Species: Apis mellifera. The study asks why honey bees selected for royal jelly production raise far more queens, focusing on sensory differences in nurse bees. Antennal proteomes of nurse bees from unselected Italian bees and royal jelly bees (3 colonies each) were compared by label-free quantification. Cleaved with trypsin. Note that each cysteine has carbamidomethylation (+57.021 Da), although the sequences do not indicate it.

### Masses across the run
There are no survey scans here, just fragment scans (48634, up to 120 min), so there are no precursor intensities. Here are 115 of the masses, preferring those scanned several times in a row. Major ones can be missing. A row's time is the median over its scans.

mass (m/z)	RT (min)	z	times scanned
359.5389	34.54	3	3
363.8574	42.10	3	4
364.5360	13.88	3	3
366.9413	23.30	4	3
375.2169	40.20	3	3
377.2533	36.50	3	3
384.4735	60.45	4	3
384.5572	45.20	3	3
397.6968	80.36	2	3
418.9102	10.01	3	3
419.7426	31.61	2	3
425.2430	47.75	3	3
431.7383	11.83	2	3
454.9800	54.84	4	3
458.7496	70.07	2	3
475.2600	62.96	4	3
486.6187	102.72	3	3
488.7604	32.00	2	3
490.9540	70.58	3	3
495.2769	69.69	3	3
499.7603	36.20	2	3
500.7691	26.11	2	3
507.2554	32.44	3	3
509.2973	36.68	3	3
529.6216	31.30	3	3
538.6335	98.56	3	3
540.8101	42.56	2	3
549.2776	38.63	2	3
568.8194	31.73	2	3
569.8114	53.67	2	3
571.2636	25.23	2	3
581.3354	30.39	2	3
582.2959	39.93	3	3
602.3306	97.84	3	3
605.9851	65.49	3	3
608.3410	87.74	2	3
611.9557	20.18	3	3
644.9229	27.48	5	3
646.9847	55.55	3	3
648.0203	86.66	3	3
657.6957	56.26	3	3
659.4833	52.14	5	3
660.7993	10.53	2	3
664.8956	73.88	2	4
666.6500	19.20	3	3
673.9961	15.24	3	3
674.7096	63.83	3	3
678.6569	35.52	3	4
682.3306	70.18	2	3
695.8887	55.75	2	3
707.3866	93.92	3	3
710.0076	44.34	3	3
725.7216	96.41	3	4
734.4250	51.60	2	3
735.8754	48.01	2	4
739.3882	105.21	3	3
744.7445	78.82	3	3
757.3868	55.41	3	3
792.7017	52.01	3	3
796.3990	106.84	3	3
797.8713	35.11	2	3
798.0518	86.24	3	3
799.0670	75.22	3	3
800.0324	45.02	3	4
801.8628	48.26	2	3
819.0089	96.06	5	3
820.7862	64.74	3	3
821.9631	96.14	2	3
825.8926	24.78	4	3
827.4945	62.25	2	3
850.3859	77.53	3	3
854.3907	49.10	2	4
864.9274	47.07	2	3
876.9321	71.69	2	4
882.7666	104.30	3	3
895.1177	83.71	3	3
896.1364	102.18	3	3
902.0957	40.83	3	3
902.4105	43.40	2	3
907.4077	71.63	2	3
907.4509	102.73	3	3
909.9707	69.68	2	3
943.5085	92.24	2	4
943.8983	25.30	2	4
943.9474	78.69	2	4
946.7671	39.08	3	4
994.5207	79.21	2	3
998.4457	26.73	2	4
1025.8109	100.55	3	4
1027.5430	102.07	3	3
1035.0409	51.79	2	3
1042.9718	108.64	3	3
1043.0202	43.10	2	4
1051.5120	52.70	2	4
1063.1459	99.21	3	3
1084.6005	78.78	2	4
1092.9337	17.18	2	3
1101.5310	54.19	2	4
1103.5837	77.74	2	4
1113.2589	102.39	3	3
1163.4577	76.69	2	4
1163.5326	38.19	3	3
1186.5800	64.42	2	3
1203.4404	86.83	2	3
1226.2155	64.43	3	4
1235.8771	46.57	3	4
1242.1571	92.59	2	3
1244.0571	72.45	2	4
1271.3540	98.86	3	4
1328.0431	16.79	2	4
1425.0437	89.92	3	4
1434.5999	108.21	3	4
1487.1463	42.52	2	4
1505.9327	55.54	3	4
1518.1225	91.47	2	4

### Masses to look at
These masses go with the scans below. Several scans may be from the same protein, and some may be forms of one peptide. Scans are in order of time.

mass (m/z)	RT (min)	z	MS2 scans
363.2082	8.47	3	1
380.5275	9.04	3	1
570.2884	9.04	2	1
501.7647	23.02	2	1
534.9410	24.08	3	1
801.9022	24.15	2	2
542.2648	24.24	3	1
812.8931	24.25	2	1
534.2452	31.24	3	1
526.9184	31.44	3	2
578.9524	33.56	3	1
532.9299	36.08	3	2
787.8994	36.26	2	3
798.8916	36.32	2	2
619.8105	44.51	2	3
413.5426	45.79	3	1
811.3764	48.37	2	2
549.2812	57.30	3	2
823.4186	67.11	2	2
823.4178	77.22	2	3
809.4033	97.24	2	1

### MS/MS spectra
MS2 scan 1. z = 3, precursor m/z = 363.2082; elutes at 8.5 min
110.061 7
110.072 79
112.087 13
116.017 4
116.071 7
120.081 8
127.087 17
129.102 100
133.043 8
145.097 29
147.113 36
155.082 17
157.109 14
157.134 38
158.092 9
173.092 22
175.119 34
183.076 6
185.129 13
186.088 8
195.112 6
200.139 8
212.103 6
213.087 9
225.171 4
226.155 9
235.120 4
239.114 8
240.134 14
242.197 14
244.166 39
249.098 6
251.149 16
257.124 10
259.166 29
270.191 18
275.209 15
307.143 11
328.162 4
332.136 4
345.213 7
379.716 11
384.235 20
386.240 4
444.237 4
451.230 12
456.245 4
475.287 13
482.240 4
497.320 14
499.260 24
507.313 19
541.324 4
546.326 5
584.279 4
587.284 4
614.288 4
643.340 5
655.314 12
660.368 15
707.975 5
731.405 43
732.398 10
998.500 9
Putative IDs:
  ATAIANAAEKK [99%]
From: Myosin heavy chain, muscle isoform X18 (LOC409843, A0A7M7MLV4)
Labelled peaks: y_1-H2O 129.102 | a_2 145.097 | y_1 147.113 | b_2-H2O 155.082 | b_2 173.092 | int ANA 257.124 | y_2 275.209 | int ANAA 328.162 | y_3-H2O 386.240 | y_4 475.287 | y_5 546.326 | y_6-NH3 643.340 | y_6 660.368 | y_7 731.405

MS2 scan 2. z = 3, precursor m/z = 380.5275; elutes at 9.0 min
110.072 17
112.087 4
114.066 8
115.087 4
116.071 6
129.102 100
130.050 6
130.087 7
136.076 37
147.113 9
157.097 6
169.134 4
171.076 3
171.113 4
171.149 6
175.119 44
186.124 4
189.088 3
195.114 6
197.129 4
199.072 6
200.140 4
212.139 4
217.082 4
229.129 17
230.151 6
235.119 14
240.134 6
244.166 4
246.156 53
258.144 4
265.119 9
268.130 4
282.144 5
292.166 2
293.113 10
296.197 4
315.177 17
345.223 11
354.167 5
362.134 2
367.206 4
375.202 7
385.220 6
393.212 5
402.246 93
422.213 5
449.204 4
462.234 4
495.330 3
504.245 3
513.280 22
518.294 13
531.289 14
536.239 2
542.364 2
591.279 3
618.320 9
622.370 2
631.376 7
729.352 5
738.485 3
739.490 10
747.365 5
Putative IDs:
  TKYESEGVAR [99%]
From: Myosin heavy chain, muscle isoform X18 (LOC409843, A0A7M7MLV4)
Labelled peaks: immonium R-NH3 112.087 | int GV-CO 129.102 | immonium Y 136.076 | int GV 157.097 | int VA 171.113 | y_1 175.119 | int ES-CO 189.088 | int ES-H2O 199.072 | b_2-H2O 212.139 | int ES 217.082 | y_2-NH3 229.129 | b_2 230.151 | y_2 246.156 | int YE-CO 265.119 | int KY 292.166 | int YE 293.113 | y_3 345.223 | b_3-H2O 375.202 | y_4-NH3 385.220 | b_3 393.212 | y_4 402.246 | b_4-H2O 504.245 | y_5-H2O 513.280 | y_5 531.289 | b_5-H2O 591.279 | y_6 618.320 | y_7-H2O 729.352 | y_7 747.365

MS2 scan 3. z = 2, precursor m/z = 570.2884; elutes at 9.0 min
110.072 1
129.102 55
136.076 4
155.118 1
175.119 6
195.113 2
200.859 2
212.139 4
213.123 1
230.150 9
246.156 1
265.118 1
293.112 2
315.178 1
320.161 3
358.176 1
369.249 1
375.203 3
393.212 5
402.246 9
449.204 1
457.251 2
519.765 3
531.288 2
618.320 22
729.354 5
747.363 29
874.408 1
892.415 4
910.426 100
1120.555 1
The same neutral mass as scan 2, in a different charge state and at about the same time. Recurring here: that scan's b_2, b_3, y_1, y_2, y_4, y_5, y_6 and y_7.
Putative IDs:
  TKYESEGVAR [99%]
From: Myosin heavy chain, muscle isoform X18 (LOC409843, A0A7M7MLV4)
Labelled peaks: immonium Y 136.076 | y_1 175.119 | b_2-H2O 212.139 | b_2-NH3 213.123 | b_2 230.150 | y_2 246.156 | int YE-CO 265.118 | int YE 293.112 | b_3-H2O 375.203 | b_3 393.212 | y_4 402.246 | y_9^2 519.765 | y_5 531.288 | y_6 618.320 | y_7-H2O 729.354 | y_7 747.363 | y_8-H2O 892.415 | y_8 910.426

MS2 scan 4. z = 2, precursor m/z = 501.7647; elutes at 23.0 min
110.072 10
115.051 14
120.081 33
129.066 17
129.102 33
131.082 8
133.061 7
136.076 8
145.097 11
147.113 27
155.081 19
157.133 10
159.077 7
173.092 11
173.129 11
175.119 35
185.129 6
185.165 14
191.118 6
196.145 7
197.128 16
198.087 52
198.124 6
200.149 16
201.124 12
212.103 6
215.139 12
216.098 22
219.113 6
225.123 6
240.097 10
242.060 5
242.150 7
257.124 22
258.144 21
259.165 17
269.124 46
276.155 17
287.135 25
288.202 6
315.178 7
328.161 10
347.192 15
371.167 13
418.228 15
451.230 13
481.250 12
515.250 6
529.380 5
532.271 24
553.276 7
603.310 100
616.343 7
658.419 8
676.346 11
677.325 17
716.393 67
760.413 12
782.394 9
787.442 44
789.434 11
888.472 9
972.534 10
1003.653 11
Putative IDs:
  [Carbamyl]-ATAIANAAEK [90%]
From: Myosin heavy chain, muscle isoform X18 (LOC409843, A0A7M7MLV4)
Labelled peaks: b_1 115.051 | y_1-H2O 129.102 | int TA-CO 145.097 | y_1 147.113 | int TA-H2O 155.081 | int AI-CO 157.133 | int TA 173.092 | int AI 185.129 | b_2-H2O 198.087 | b_2 216.098 | int ANA 257.124 | y_2-H2O 258.144 | b_3-H2O 269.124 | y_2 276.155 | b_3 287.135 | int ANAA 328.161 | y_3 347.192 | y_4 418.228 | y_5-NH3 515.250 | y_5 532.271 | y_6 603.310 | y_7 716.393 | y_9 888.472

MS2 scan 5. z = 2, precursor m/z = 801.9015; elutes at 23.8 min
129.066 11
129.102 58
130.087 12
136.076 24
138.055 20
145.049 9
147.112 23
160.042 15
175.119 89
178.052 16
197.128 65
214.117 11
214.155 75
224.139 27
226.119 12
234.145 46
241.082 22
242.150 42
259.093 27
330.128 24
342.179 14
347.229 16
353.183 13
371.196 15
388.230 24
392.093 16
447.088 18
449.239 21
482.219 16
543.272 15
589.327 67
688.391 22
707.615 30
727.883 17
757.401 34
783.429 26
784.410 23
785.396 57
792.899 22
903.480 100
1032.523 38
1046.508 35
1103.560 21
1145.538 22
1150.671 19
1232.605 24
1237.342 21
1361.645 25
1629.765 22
Putative IDs:
  QLEEAESQVNQLSK [99%]
From: Myosin heavy chain, muscle isoform X18 (LOC409843, A0A7M7MLV4)
Labelled peaks: y_1-H2O 129.102 | y_1-NH3 130.087 | y_1 147.112 | int VN 214.117 | a_2 214.155 | b_2-H2O 224.139 | y_2 234.145 | int EE-H2O 241.082 | b_2 242.150 | int EE 259.093 | int EEA 330.128 | y_3 347.229 | b_3-H2O 353.183 | b_3 371.196 | b_4-H2O 482.219 | y_10-H2O^2 543.272 | y_5 589.327 | y_6 688.391 | precursor-H2O^2 792.899 | y_8 903.480 | y_9 1032.523 | y_10 1103.560 | y_11 1232.605 | y_12 1361.645

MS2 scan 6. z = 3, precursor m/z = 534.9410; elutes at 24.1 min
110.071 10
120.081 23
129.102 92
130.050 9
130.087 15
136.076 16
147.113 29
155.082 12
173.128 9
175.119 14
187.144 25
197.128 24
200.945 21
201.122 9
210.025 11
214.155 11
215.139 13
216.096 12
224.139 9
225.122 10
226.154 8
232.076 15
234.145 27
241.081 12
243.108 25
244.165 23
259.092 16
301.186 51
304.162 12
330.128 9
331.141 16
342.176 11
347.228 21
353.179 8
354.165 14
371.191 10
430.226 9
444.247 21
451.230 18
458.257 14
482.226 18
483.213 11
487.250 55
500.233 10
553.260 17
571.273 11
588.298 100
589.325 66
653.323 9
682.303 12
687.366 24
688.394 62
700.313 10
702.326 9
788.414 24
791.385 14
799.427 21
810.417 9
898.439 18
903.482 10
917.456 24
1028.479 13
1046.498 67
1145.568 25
The same neutral mass as scan 5, in a different charge state and at about the same time. The peaks in common include scan 5's b_3, y_1, y_2, y_3, y_5, y_6 and y_8.
Putative IDs:
  QLEEAESQVNQLSK [90%]
From: Myosin heavy chain, muscle isoform X18 (LOC409843, A0A7M7MLV4)
Labelled peaks: y_1-H2O 129.102 | y_1-NH3 130.087 | y_1 147.113 | a_2 214.155 | b_2-H2O 224.139 | b_2-NH3 225.122 | y_2 234.145 | int EEA 330.128 | int QVN 342.176 | y_3 347.228 | b_3-H2O 353.179 | b_3-NH3 354.165 | b_3 371.191 | y_4-NH3 458.257 | b_4-H2O 482.226 | b_4-NH3 483.213 | b_4 500.233 | b_5-H2O 553.260 | b_5 571.273 | y_5 589.325 | b_6-H2O 682.303 | y_6 688.394 | b_6 700.313 | y_7-NH3 799.427 | y_8 903.482

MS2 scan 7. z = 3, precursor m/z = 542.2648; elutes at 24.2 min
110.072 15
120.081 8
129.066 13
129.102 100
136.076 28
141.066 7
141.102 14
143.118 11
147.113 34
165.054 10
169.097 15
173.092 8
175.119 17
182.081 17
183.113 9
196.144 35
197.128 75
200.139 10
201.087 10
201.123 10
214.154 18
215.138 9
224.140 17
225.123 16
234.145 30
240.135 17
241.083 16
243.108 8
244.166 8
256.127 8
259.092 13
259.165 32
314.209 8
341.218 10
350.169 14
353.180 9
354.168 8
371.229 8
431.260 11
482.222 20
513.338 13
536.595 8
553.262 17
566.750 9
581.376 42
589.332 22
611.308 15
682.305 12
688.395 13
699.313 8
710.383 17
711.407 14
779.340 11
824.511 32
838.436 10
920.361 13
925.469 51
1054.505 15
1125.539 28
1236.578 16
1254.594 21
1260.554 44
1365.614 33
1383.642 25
Putative IDs: unassigned

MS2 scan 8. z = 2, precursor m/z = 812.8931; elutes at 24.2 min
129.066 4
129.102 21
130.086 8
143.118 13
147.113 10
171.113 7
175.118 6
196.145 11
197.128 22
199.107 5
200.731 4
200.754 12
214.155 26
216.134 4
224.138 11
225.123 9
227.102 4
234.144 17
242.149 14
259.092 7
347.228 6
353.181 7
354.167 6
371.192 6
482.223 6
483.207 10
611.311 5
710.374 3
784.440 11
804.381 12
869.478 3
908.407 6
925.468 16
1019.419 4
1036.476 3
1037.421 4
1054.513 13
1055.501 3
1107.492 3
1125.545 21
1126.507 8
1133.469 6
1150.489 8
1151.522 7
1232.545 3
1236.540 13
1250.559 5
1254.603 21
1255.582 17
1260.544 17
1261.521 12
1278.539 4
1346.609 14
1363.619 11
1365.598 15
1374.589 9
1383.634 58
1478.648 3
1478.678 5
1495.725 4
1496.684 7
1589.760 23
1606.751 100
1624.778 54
Putative IDs: no peptide assigned

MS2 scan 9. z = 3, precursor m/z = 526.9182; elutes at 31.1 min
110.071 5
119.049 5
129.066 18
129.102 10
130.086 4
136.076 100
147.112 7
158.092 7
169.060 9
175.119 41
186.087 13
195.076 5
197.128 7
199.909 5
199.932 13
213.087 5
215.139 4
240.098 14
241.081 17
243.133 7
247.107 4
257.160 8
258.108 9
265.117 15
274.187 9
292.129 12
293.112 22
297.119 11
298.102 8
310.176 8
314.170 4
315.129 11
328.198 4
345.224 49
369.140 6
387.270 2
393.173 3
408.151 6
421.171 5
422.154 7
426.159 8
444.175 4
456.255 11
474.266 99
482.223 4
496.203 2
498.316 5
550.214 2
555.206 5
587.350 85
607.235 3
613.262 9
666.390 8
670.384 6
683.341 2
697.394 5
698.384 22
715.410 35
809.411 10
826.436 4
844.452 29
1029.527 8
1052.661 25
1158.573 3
Putative IDs:
  GAYEEGQEQLEAVR [99%]
From: Myosin heavy chain, muscle isoform X18 (LOC409843, A0A7M7MLV4)
Labelled peaks: b_2 129.066 | immonium Y 136.076 | y_1-NH3 158.092 | y_1 175.119 | int GQ 186.087 | int LE-CO 215.139 | int QE-H2O 240.098 | int LE 243.133 | y_2-NH3 257.160 | int QE 258.108 | int YE-CO 265.117 | y_2 274.187 | b_3 292.129 | int YE 293.112 | int EGQ-H2O 297.119 | int LEA 314.170 | int EGQ 315.129 | y_3-NH3 328.198 | y_3 345.224 | a_4 393.173 | b_4 421.171 | int YEE 422.154 | int EEGQ 444.175 | y_4-H2O 456.255 | y_4 474.266 | b_5 550.214 | y_5 587.350 | b_6 607.235 | y_6-H2O 697.394 | y_6-NH3 698.384 | y_6 715.410 | y_7-H2O 826.436 | y_7 844.452 | y_9 1029.527 | y_10 1158.573

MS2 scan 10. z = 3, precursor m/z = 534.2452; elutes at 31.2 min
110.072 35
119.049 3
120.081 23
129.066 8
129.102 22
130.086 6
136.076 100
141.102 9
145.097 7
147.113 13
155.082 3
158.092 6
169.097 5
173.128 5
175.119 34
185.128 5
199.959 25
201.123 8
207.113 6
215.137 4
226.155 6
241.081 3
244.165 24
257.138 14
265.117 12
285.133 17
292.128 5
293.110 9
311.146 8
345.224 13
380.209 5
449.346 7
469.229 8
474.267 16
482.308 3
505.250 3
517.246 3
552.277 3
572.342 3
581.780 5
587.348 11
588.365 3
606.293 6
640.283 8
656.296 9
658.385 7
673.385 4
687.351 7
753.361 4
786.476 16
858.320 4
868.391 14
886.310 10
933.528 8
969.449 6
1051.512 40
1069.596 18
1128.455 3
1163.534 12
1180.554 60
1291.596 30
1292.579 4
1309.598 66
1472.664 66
Relative to scan 9, this peptide measures about 21.98 Da heavier. Recurring here: that scan's b_2, b_3, y_1, y_3, y_4 and y_5. Moved by the same mass: scan 9's y_9 to 1051.512, y_10 to 1180.554.
Putative IDs:
  GAYEEGQEQLEAVR, carrying a sodium ion in place of a proton (+21.982 Da) at an undetermined site [90%]
From: Myosin heavy chain, muscle isoform X18 (LOC409843, A0A7M7MLV4)
Labelled peaks: b_2 129.066 | immonium Y 136.076 | y_1-NH3 158.092 | y_1 175.119 | int YE-CO 265.117 | b_3 292.128 | int YE 293.110 | y_3 345.224 | y_4 474.267 | y_10-H2O^2 581.780 | y_5 587.348 | a_8 858.320 | b_8 886.310 | y_9 1051.512 | y_10-NH3 1163.534 | y_10 1180.554 | y_11-H2O 1291.596 | y_11-NH3 1292.579 | y_11 1309.598 | y_12 1472.664

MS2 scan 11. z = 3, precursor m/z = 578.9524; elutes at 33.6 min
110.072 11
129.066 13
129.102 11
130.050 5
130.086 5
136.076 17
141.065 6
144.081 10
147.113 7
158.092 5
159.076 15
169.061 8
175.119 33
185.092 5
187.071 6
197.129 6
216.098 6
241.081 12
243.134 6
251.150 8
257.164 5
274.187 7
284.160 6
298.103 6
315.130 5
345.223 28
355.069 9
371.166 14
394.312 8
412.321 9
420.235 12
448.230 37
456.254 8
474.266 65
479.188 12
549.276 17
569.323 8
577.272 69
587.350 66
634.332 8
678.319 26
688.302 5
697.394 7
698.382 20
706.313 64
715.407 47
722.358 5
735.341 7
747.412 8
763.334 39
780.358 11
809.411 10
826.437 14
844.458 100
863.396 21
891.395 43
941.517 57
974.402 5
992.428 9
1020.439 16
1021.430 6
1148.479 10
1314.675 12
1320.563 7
Compared with scan 9, the neutral mass is about 156.10 Da heavier. Recurring here: that scan's y_1, y_2, y_3, y_4, y_5, y_6 and y_7. Moved by the same mass: that scan's b_3 to 448.230 (b_4 here), b_4 to 577.272 (b_5 here), b_5 to 706.313 (b_6 here), b_6 to 763.334 (b_7 here).
Putative IDs:
  RGAYEEGQEQLEAVR [99%]
From: Myosin heavy chain, muscle isoform X18 (LOC409843, A0A7M7MLV4)
Labelled peaks: int GA 129.066 | immonium Y 136.076 | y_1-NH3 158.092 | int EG-CO 159.076 | int EG-H2O 169.061 | y_1 175.119 | int EG 187.071 | int LE 243.134 | y_2-NH3 257.164 | y_2 274.187 | int EGQ 315.130 | y_3 345.223 | a_4 420.235 | b_4 448.230 | y_4-H2O 456.254 | y_4 474.266 | a_5 549.276 | b_5 577.272 | y_5 587.350 | a_6 678.319 | b_6-H2O 688.302 | y_6-H2O 697.394 | y_6-NH3 698.382 | b_6 706.313 | y_6 715.407 | a_7 735.341 | b_7 763.334 | y_7-H2O 826.437 | y_7 844.458 | a_8 863.396 | b_8 891.395 | b_9 1020.439

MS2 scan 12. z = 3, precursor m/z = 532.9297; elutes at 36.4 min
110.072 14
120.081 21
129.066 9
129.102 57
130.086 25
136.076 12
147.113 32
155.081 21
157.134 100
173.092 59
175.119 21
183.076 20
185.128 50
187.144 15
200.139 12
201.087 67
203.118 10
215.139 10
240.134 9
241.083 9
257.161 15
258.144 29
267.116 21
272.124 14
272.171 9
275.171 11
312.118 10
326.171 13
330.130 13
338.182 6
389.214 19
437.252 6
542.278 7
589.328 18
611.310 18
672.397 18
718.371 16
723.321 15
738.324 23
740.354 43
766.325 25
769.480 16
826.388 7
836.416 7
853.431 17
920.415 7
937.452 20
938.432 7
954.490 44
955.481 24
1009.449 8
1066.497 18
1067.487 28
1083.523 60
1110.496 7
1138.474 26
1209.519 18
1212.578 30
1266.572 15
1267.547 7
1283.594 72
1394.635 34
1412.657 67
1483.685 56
Putative IDs:
  LAEAEETIESLNQK with a sodium ion in place of a proton (+21.982 Da) (unlocalised) [90%]
From: Myosin heavy chain, muscle isoform X18 (LOC409843, A0A7M7MLV4)
Labelled peaks: y_1-H2O 129.102 | y_1-NH3 130.086 | y_1 147.113 | a_2 157.134 | int AE-CO 173.092 | int AE-H2O 183.076 | b_2 185.128 | int TI-CO 187.144 | int AE 201.087 | int TI 215.139 | y_2-H2O 257.161 | y_2-NH3 258.144 | int AEA 272.124 | y_2 275.171 | int EAE-H2O 312.118 | int EAE 330.130 | y_3 389.214 | y_9^2 542.278 | y_5 589.328 | y_6-NH3 723.321 | y_6 740.354 | y_7-NH3 836.416 | y_7 853.431 | y_8-NH3 937.452 | y_8 954.490 | y_9-NH3 1066.497 | y_9 1083.523 | y_10 1212.578 | y_11-NH3 1266.572 | y_11 1283.594 | y_12-H2O 1394.635 | y_12 1412.657 | y_13 1483.685

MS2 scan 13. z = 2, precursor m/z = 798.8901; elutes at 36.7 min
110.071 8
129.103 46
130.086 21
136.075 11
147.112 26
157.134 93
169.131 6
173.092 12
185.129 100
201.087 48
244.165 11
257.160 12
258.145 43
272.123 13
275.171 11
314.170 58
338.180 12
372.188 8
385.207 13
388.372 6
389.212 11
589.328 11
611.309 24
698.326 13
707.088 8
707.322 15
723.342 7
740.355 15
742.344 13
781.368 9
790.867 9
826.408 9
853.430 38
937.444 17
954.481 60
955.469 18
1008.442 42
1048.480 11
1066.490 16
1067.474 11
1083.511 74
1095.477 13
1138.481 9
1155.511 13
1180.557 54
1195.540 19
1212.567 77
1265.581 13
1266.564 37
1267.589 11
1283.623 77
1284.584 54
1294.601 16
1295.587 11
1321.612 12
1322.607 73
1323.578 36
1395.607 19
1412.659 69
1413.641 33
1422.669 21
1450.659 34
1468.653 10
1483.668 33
Same neutral mass as scan 12, at another charge and at about the same time. Shared peaks include scan 12's y_5, y_6, y_7, y_8, y_9, y_10, y_12 and y_13.
Putative IDs:
  LAEAEETIESLNQK with a sodium ion in place of a proton (+21.982 Da); the site is not settled [90%]
From: Myosin heavy chain, muscle isoform X18 (LOC409843, A0A7M7MLV4)
Labelled peaks: y_1-H2O 129.103 | y_1-NH3 130.086 | y_1 147.112 | a_2 157.134 | int AE-CO 173.092 | b_2 185.129 | int AE 201.087 | y_2-H2O 257.160 | y_2-NH3 258.145 | int AEA 272.123 | y_2 275.171 | b_3 314.170 | y_3-NH3 372.188 | b_4 385.207 | y_3 389.212 | y_5 589.328 | y_6 740.355 | y_13^2 742.344 | y_7 853.430 | y_8-NH3 937.444 | y_8 954.481 | b_9 1008.442 | y_9-NH3 1066.490 | y_9 1083.511 | b_10 1095.477 | y_10-NH3 1195.540 | y_10 1212.567 | y_11-H2O 1265.581 | y_11-NH3 1266.564 | y_11 1283.623 | a_12 1294.601 | b_12 1322.607 | y_12-NH3 1395.607 | y_12 1412.659 | a_13 1422.669 | b_13 1450.659 | y_13 1483.668

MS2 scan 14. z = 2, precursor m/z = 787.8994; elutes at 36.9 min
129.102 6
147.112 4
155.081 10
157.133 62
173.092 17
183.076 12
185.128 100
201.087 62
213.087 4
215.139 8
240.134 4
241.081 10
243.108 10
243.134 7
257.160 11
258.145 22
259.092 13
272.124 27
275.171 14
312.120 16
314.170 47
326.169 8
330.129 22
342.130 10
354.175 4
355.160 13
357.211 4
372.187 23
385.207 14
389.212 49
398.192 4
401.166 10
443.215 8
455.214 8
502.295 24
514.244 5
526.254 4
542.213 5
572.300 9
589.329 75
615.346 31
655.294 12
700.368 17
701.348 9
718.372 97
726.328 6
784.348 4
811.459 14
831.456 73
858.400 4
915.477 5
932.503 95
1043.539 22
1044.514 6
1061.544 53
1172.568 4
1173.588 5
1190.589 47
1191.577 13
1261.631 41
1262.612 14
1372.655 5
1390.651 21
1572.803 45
Against scan 13, the neutral mass is about 21.98 Da lighter. Shared peaks include scan 13's b_2, b_3, b_4, y_1, y_2, y_3 and y_5. Moved by the same mass: that scan's y_6 to 718.372, y_7 to 831.456, y_8 to 932.503, y_9 to 1061.544, y_10 to 1190.589.
Putative IDs:
  LAEAEETIESLNQK [99%]
From: Myosin heavy chain, muscle isoform X18 (LOC409843, A0A7M7MLV4)
Labelled peaks: y_1-H2O 129.102 | y_1 147.112 | a_2 157.133 | int AE-CO 173.092 | int AE-H2O 183.076 | b_2 185.128 | int AE 201.087 | int TI 215.139 | int EE-H2O 241.081 | int NQ 243.108 | int IE 243.134 | y_2-H2O 257.160 | y_2-NH3 258.145 | int EE 259.092 | int AEA 272.124 | y_2 275.171 | int EAE-H2O 312.120 | b_3 314.170 | int EAE 330.129 | a_4 357.211 | y_3-NH3 372.187 | b_4 385.207 | y_3 389.212 | int AEAE 401.166 | y_4 502.295 | b_5 514.244 | y_5-NH3 572.300 | y_5 589.329 | y_6-H2O 700.368 | y_6-NH3 701.348 | y_6 718.372 | b_7-H2O 726.328 | y_7 831.456 | y_8-NH3 915.477 | y_8 932.503 | y_9-H2O 1043.539 | y_9-NH3 1044.514 | y_9 1061.544 | y_10-H2O 1172.568 | y_10 1190.589 | y_11 1261.631 | y_12-H2O 1372.655

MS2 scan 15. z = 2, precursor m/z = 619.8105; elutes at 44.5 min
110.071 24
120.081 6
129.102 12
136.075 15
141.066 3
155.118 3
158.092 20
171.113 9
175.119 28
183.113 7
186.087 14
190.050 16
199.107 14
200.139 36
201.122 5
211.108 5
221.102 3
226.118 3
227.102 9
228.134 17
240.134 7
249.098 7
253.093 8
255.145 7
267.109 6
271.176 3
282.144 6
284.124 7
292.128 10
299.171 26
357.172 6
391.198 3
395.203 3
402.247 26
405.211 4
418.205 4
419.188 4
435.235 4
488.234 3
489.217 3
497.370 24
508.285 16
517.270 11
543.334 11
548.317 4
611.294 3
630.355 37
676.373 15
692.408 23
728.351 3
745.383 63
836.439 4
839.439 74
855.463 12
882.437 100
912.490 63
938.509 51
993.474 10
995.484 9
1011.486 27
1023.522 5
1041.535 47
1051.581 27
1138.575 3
Putative IDs:
  NLEHDLDNIR [99%]
From: Myosin heavy chain, muscle isoform X18 (LOC409843, A0A7M7MLV4)
Labelled peaks: immonium H 110.071 | y_1-NH3 158.092 | y_1 175.119 | a_2 200.139 | b_2-NH3 211.108 | b_2 228.134 | int EH-H2O 249.098 | int HD 253.093 | int EH 267.109 | y_2-NH3 271.176 | b_3 357.172 | y_3 402.247 | b_7^2 419.188 | y_4 517.270 | precursor-NH3^2 611.294 | y_5 630.355 | y_6-NH3 728.351 | y_6 745.383 | y_7 882.437 | y_8-H2O 993.474 | y_8 1011.486
Probably mixed in: TPEGYAILYGR (2+), giving b_2 199.107 | y_3 395.203 | y_4 508.285 | y_6 692.408 | y_8 912.490 | y_9 1041.535

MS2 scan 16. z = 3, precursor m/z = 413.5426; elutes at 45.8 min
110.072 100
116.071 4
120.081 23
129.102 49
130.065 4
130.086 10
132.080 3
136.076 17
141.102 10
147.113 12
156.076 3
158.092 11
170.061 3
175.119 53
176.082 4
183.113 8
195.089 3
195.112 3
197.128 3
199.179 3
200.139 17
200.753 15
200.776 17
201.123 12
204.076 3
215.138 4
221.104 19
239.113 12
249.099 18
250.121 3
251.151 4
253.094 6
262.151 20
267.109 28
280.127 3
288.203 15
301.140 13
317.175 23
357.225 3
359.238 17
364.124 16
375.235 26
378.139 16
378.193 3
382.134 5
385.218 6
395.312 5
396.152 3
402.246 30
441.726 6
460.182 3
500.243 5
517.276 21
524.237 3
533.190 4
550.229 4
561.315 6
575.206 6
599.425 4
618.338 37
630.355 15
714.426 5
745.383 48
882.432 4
Same neutral mass as scan 15, at another charge. Shared peaks include that scan's y_1, y_3, y_4, y_5 and y_6.
Putative IDs:
  NLEHDLDNIR [99%]
From: Myosin heavy chain, muscle isoform X18 (LOC409843, A0A7M7MLV4)
Labelled peaks: immonium H 110.072 | y_1-NH3 158.092 | y_1 175.119 | a_2 200.139 | int EH-CO 239.113 | int EH-H2O 249.099 | int HD 253.094 | int EH 267.109 | y_2 288.203 | int EHD-H2O 364.124 | int EHD 382.134 | y_3-NH3 385.218 | y_3 402.246 | y_7^2 441.726 | y_4-NH3 500.243 | y_4 517.276 | b_9-NH3^2 524.237 | y_5 630.355 | y_6 745.383

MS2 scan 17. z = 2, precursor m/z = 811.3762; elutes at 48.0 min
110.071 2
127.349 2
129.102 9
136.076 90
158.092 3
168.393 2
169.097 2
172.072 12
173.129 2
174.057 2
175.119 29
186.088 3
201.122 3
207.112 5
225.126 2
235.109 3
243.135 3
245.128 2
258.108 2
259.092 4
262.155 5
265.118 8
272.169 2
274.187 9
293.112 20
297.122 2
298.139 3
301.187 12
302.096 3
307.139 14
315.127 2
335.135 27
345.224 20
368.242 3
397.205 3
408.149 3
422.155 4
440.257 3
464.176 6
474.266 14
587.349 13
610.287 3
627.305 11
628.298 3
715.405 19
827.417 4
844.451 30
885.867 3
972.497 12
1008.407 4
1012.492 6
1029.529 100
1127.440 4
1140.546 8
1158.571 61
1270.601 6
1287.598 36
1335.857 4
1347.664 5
Relative to scan 9, the neutral mass is about 43.01 Da heavier. The peaks in common include scan 9's y_2, y_3, y_4, y_5, y_6, y_7, y_9 and y_10. Shifted by that mass: scan 9's b_2 to 172.072, b_3 to 335.135, b_4 to 464.176.
Putative IDs:
  [Carbamyl]-GAYEEGQEQLEAVR [85%]
From: Myosin heavy chain, muscle isoform X18 (LOC409843, A0A7M7MLV4)
Labelled peaks: immonium Y 136.076 | y_1-NH3 158.092 | b_2 172.072 | y_1 175.119 | int GQ 186.088 | int AY-CO 207.112 | int AY 235.109 | int LE 243.135 | int QE 258.108 | int EE 259.092 | int YE-CO 265.118 | y_2 274.187 | int YE 293.112 | a_3 307.139 | int EGQ 315.127 | b_3 335.135 | y_3 345.224 | int YEE 422.155 | b_4 464.176 | y_4 474.266 | y_5 587.349 | y_6 715.405 | y_7-NH3 827.417 | y_7 844.451 | y_9 1029.529 | y_10 1158.571

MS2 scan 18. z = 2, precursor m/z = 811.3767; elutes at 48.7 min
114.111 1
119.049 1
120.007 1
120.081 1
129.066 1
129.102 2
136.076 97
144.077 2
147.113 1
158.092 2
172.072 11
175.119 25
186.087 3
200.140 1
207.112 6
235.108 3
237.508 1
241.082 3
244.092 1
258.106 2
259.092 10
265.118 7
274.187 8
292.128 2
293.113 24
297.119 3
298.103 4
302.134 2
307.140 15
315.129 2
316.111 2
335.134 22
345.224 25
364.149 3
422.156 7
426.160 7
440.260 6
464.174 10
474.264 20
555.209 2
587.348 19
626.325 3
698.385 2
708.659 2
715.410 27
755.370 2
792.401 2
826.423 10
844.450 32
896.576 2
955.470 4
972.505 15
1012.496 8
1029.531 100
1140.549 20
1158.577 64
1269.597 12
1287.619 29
Same precursor as scan 17. Recurring here: scan 17's y_2, y_3, y_4, y_5, y_6, y_7, y_9 and y_10.
Putative IDs:
  [Carbamyl]-GAYEEGQEQLEAVR [85%]
From: Myosin heavy chain, muscle isoform X18 (LOC409843, A0A7M7MLV4)
Labelled peaks: immonium Y 136.076 | a_2 144.077 | y_1-NH3 158.092 | b_2 172.072 | y_1 175.119 | int GQ 186.087 | int AY-CO 207.112 | int AY 235.108 | int EE-H2O 241.082 | int QE 258.106 | int EE 259.092 | int YE-CO 265.118 | y_2 274.187 | int YE 293.113 | int EGQ-H2O 297.119 | int EEG-H2O 298.103 | a_3 307.140 | int EGQ 315.129 | int EEG 316.111 | b_3 335.134 | y_3 345.224 | int AYE 364.149 | int YEE 422.156 | b_4 464.174 | y_4 474.264 | y_5 587.348 | y_6-NH3 698.385 | y_6 715.410 | y_7 844.450 | y_8-NH3 955.470 | y_8 972.505 | y_9-NH3 1012.496 | y_9 1029.531 | y_10-H2O 1140.549 | y_10 1158.577 | y_11-H2O 1269.597 | y_11 1287.619

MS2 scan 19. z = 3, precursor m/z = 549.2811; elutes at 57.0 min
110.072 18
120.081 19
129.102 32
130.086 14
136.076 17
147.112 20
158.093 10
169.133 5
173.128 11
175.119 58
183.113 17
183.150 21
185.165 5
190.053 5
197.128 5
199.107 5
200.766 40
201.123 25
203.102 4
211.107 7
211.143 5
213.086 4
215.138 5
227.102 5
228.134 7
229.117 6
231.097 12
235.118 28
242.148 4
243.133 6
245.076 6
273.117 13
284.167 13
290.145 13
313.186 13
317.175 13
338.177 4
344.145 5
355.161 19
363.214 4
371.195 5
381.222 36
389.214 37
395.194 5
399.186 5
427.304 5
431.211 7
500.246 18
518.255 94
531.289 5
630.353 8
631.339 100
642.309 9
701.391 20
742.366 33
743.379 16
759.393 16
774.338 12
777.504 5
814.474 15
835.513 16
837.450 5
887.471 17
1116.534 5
Putative IDs:
  LSTEVEDLQIEVDR [99%]
From: Myosin heavy chain, muscle isoform X18 (LOC409843, A0A7M7MLV4)
Labelled peaks: y_1-NH3 158.093 | a_2 173.128 | y_1 175.119 | b_2-H2O 183.113 | b_2 201.123 | int TE-CO 203.102 | int EV-H2O 211.107 | int TE-H2O 213.086 | int IE-CO 215.138 | int EV 229.117 | int TE 231.097 | int LQ 242.148 | int IE 243.133 | int ED 245.076 | y_2-NH3 273.117 | y_2 290.145 | int VED 344.145 | y_6-H2O^2 371.195 | y_3 389.214 | b_4 431.211 | y_4-H2O 500.246 | y_4 518.255 | y_5 631.339 | y_6-NH3 742.366 | y_6 759.393 | b_7 774.338 | y_9 1116.534

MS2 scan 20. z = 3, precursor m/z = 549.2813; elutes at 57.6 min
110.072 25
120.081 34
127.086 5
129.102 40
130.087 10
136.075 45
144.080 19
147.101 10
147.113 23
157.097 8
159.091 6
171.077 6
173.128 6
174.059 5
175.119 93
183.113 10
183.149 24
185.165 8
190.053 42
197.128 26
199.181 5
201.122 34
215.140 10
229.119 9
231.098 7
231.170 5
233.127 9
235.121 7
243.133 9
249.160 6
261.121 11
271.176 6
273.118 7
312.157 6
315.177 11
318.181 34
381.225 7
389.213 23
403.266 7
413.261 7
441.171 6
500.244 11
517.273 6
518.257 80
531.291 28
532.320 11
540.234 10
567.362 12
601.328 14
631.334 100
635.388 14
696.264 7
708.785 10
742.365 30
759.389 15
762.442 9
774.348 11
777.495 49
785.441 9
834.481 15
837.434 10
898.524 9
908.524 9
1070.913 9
The same precursor as scan 19. Recurring here: scan 19's b_2, b_7, y_1, y_3, y_4, y_5 and y_6.
Putative IDs:
  LSTEVEDLQIEVDR [99%]
From: Myosin heavy chain, muscle isoform X18 (LOC409843, A0A7M7MLV4)
Labelled peaks: a_2 173.128 | y_1 175.119 | b_2-H2O 183.113 | b_2 201.122 | y_2-NH3 273.118 | y_3 389.213 | y_4-H2O 500.244 | y_4 518.257 | y_5 631.334 | y_6-NH3 742.365 | y_6 759.389 | b_7 774.348

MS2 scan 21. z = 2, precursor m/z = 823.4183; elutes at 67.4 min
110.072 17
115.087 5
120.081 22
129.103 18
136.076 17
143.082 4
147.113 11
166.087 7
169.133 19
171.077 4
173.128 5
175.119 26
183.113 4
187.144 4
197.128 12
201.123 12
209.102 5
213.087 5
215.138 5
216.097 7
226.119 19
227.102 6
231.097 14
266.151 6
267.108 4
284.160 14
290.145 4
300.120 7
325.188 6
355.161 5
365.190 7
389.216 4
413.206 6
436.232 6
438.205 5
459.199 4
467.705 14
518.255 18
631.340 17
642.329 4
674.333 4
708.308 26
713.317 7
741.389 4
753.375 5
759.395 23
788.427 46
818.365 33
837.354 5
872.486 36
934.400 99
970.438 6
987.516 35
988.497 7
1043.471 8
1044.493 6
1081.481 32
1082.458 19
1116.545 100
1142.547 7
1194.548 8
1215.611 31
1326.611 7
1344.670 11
Same neutral mass as scan 20, at another charge, but 10 min later. The peaks in common include that scan's b_2, y_1, y_3, y_4, y_5 and y_6.
Putative IDs:
  LSTEVEDLQIEVDR [99%]
From: Myosin heavy chain, muscle isoform X18 (LOC409843, A0A7M7MLV4)
Labelled peaks: a_2 173.128 | y_1 175.119 | b_2-H2O 183.113 | b_2 201.123 | b_3-H2O 284.160 | y_2 290.145 | y_3 389.216 | b_4-H2O 413.206 | y_4 518.255 | y_5 631.340 | y_6-H2O 741.389 | y_6 759.395 | y_7 872.486 | y_8 987.516 | y_9 1116.545 | y_10 1215.611 | y_11 1344.670

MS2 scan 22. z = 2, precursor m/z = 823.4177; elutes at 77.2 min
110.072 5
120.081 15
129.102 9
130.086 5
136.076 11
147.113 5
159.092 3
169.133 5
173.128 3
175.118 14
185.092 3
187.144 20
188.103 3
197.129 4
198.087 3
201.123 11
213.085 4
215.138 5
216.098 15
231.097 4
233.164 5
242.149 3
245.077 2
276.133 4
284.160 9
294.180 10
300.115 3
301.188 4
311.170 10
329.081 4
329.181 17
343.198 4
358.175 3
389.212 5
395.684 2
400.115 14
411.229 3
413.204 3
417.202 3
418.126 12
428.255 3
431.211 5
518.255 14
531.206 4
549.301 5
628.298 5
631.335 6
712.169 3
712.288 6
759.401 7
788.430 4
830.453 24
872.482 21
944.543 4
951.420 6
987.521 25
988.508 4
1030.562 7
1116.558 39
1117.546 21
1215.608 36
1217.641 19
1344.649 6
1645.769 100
The same neutral mass as scan 19, in a different charge state, but 20 min later. Recurring here: that scan's b_2, b_4, y_1, y_3, y_4, y_5, y_6 and y_9.
Putative IDs:
  LSTEVEDLQIEVDR [99%]
From: Myosin heavy chain, muscle isoform X18 (LOC409843, A0A7M7MLV4)
Labelled peaks: a_2 173.128 | y_1 175.118 | b_2 201.123 | b_3-H2O 284.160 | y_3 389.212 | b_4-H2O 413.204 | b_4 431.211 | y_4 518.255 | y_5 631.335 | y_6 759.401 | y_7 872.482 | y_8 987.521 | y_9 1116.558 | y_10 1215.608 | y_11 1344.649

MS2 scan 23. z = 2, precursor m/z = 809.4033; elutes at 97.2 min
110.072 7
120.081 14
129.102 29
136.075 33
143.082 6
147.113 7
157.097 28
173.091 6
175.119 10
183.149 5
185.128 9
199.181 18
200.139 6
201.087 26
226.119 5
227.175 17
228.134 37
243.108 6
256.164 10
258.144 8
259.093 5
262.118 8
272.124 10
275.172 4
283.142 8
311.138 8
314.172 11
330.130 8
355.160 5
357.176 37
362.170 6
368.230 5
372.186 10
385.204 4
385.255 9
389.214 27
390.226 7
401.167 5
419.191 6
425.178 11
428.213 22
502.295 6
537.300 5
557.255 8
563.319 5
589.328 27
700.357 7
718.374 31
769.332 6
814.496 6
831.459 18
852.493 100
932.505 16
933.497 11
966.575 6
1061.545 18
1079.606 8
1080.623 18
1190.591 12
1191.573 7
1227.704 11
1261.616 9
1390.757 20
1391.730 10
Against scan 14, this peptide measures about 43.01 Da heavier. Shared peaks include scan 14's y_4, y_5, y_6, y_7, y_8, y_9, y_10 and y_11. Moved by the same mass: scan 14's b_2 to 228.134, b_3 to 357.176, b_4 to 428.213, b_5 to 557.255.
Putative IDs:
  [Carbamyl]-LAEAEETIESLNQK [90%]
From: Myosin heavy chain, muscle isoform X18 (LOC409843, A0A7M7MLV4)
Labelled peaks: a_1 129.102 | y_1 147.113 | b_1 157.097 | int AE-CO 173.091 | a_2 200.139 | int AE 201.087 | b_2 228.134 | int NQ 243.108 | y_2-NH3 258.144 | int EE 259.093 | int AEA 272.124 | y_2 275.172 | int EAE 330.130 | b_3 357.176 | y_3-NH3 372.186 | y_3 389.214 | int AEAE 401.167 | b_4 428.213 | y_4 502.295 | b_5 557.255 | y_5 589.328 | y_6-H2O 700.357 | y_6 718.374 | b_7-H2O 769.332 | y_7 831.459 | y_8 932.505 | y_9 1061.545 | y_10 1190.591 | y_11 1261.616

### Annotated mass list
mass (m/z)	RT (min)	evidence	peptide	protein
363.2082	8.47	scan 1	ATAIANAAEKK	Myosin heavy chain, muscle isoform X18 (A0A7M7MLV4)
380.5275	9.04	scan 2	TKYESEGVAR	Myosin heavy chain, muscle isoform X18 (A0A7M7MLV4)
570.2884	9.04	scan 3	TKYESEGVAR	Myosin heavy chain, muscle isoform X18 (A0A7M7MLV4)
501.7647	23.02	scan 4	[Carbamyl]-ATAIANAAEK	Myosin heavy chain, muscle isoform X18 (A0A7M7MLV4)
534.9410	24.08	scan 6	QLEEAESQVNQLSK	Myosin heavy chain, muscle isoform X18 (A0A7M7MLV4)
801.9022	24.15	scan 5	QLEEAESQVNQLSK	Myosin heavy chain, muscle isoform X18 (A0A7M7MLV4)
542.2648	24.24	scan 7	unassigned	-
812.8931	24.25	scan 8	unassigned	-
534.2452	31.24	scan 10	GAYEEGQEQLEAVR + a sodium ion in place of a proton (+21.982 Da) (site open)	Myosin heavy chain, muscle isoform X18 (A0A7M7MLV4)
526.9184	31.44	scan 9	GAYEEGQEQLEAVR	Myosin heavy chain, muscle isoform X18 (A0A7M7MLV4)
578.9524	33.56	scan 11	RGAYEEGQEQLEAVR	Myosin heavy chain, muscle isoform X18 (A0A7M7MLV4)
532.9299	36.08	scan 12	LAEAEETIESLNQK + a sodium ion in place of a proton (+21.982 Da) (site open)	Myosin heavy chain, muscle isoform X18 (A0A7M7MLV4)
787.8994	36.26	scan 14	LAEAEETIESLNQK	Myosin heavy chain, muscle isoform X18 (A0A7M7MLV4)
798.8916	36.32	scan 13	LAEAEETIESLNQK + a sodium ion in place of a proton (+21.982 Da) (site open)	Myosin heavy chain, muscle isoform X18 (A0A7M7MLV4)
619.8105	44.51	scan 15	NLEHDLDNIR	Myosin heavy chain, muscle isoform X18 (A0A7M7MLV4)
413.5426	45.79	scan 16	NLEHDLDNIR	Myosin heavy chain, muscle isoform X18 (A0A7M7MLV4)
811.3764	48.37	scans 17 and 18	[Carbamyl]-GAYEEGQEQLEAVR	Myosin heavy chain, muscle isoform X18 (A0A7M7MLV4)
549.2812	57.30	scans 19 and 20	LSTEVEDLQIEVDR	Myosin heavy chain, muscle isoform X18 (A0A7M7MLV4)
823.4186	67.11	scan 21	LSTEVEDLQIEVDR	Myosin heavy chain, muscle isoform X18 (A0A7M7MLV4)
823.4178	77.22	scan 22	LSTEVEDLQIEVDR	Myosin heavy chain, muscle isoform X18 (A0A7M7MLV4)
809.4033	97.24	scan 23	[Carbamyl]-LAEAEETIESLNQK	Myosin heavy chain, muscle isoform X18 (A0A7M7MLV4)

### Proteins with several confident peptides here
- Scans 1, 2, 3, 4, 5, 6, 9, 10, 11, 12, 13, 14, 15, 16, 17, 18, 19, 20, 21, 22 and 23: 9 peptides of Myosin heavy chain, muscle isoform X18 (LOC409843, A0A7M7MLV4). These scans cover residues 1293-1306, 1338-1347, 1376-1385, 1400-1413, 1424-1448 and 1488-1502 of its 1966 residues.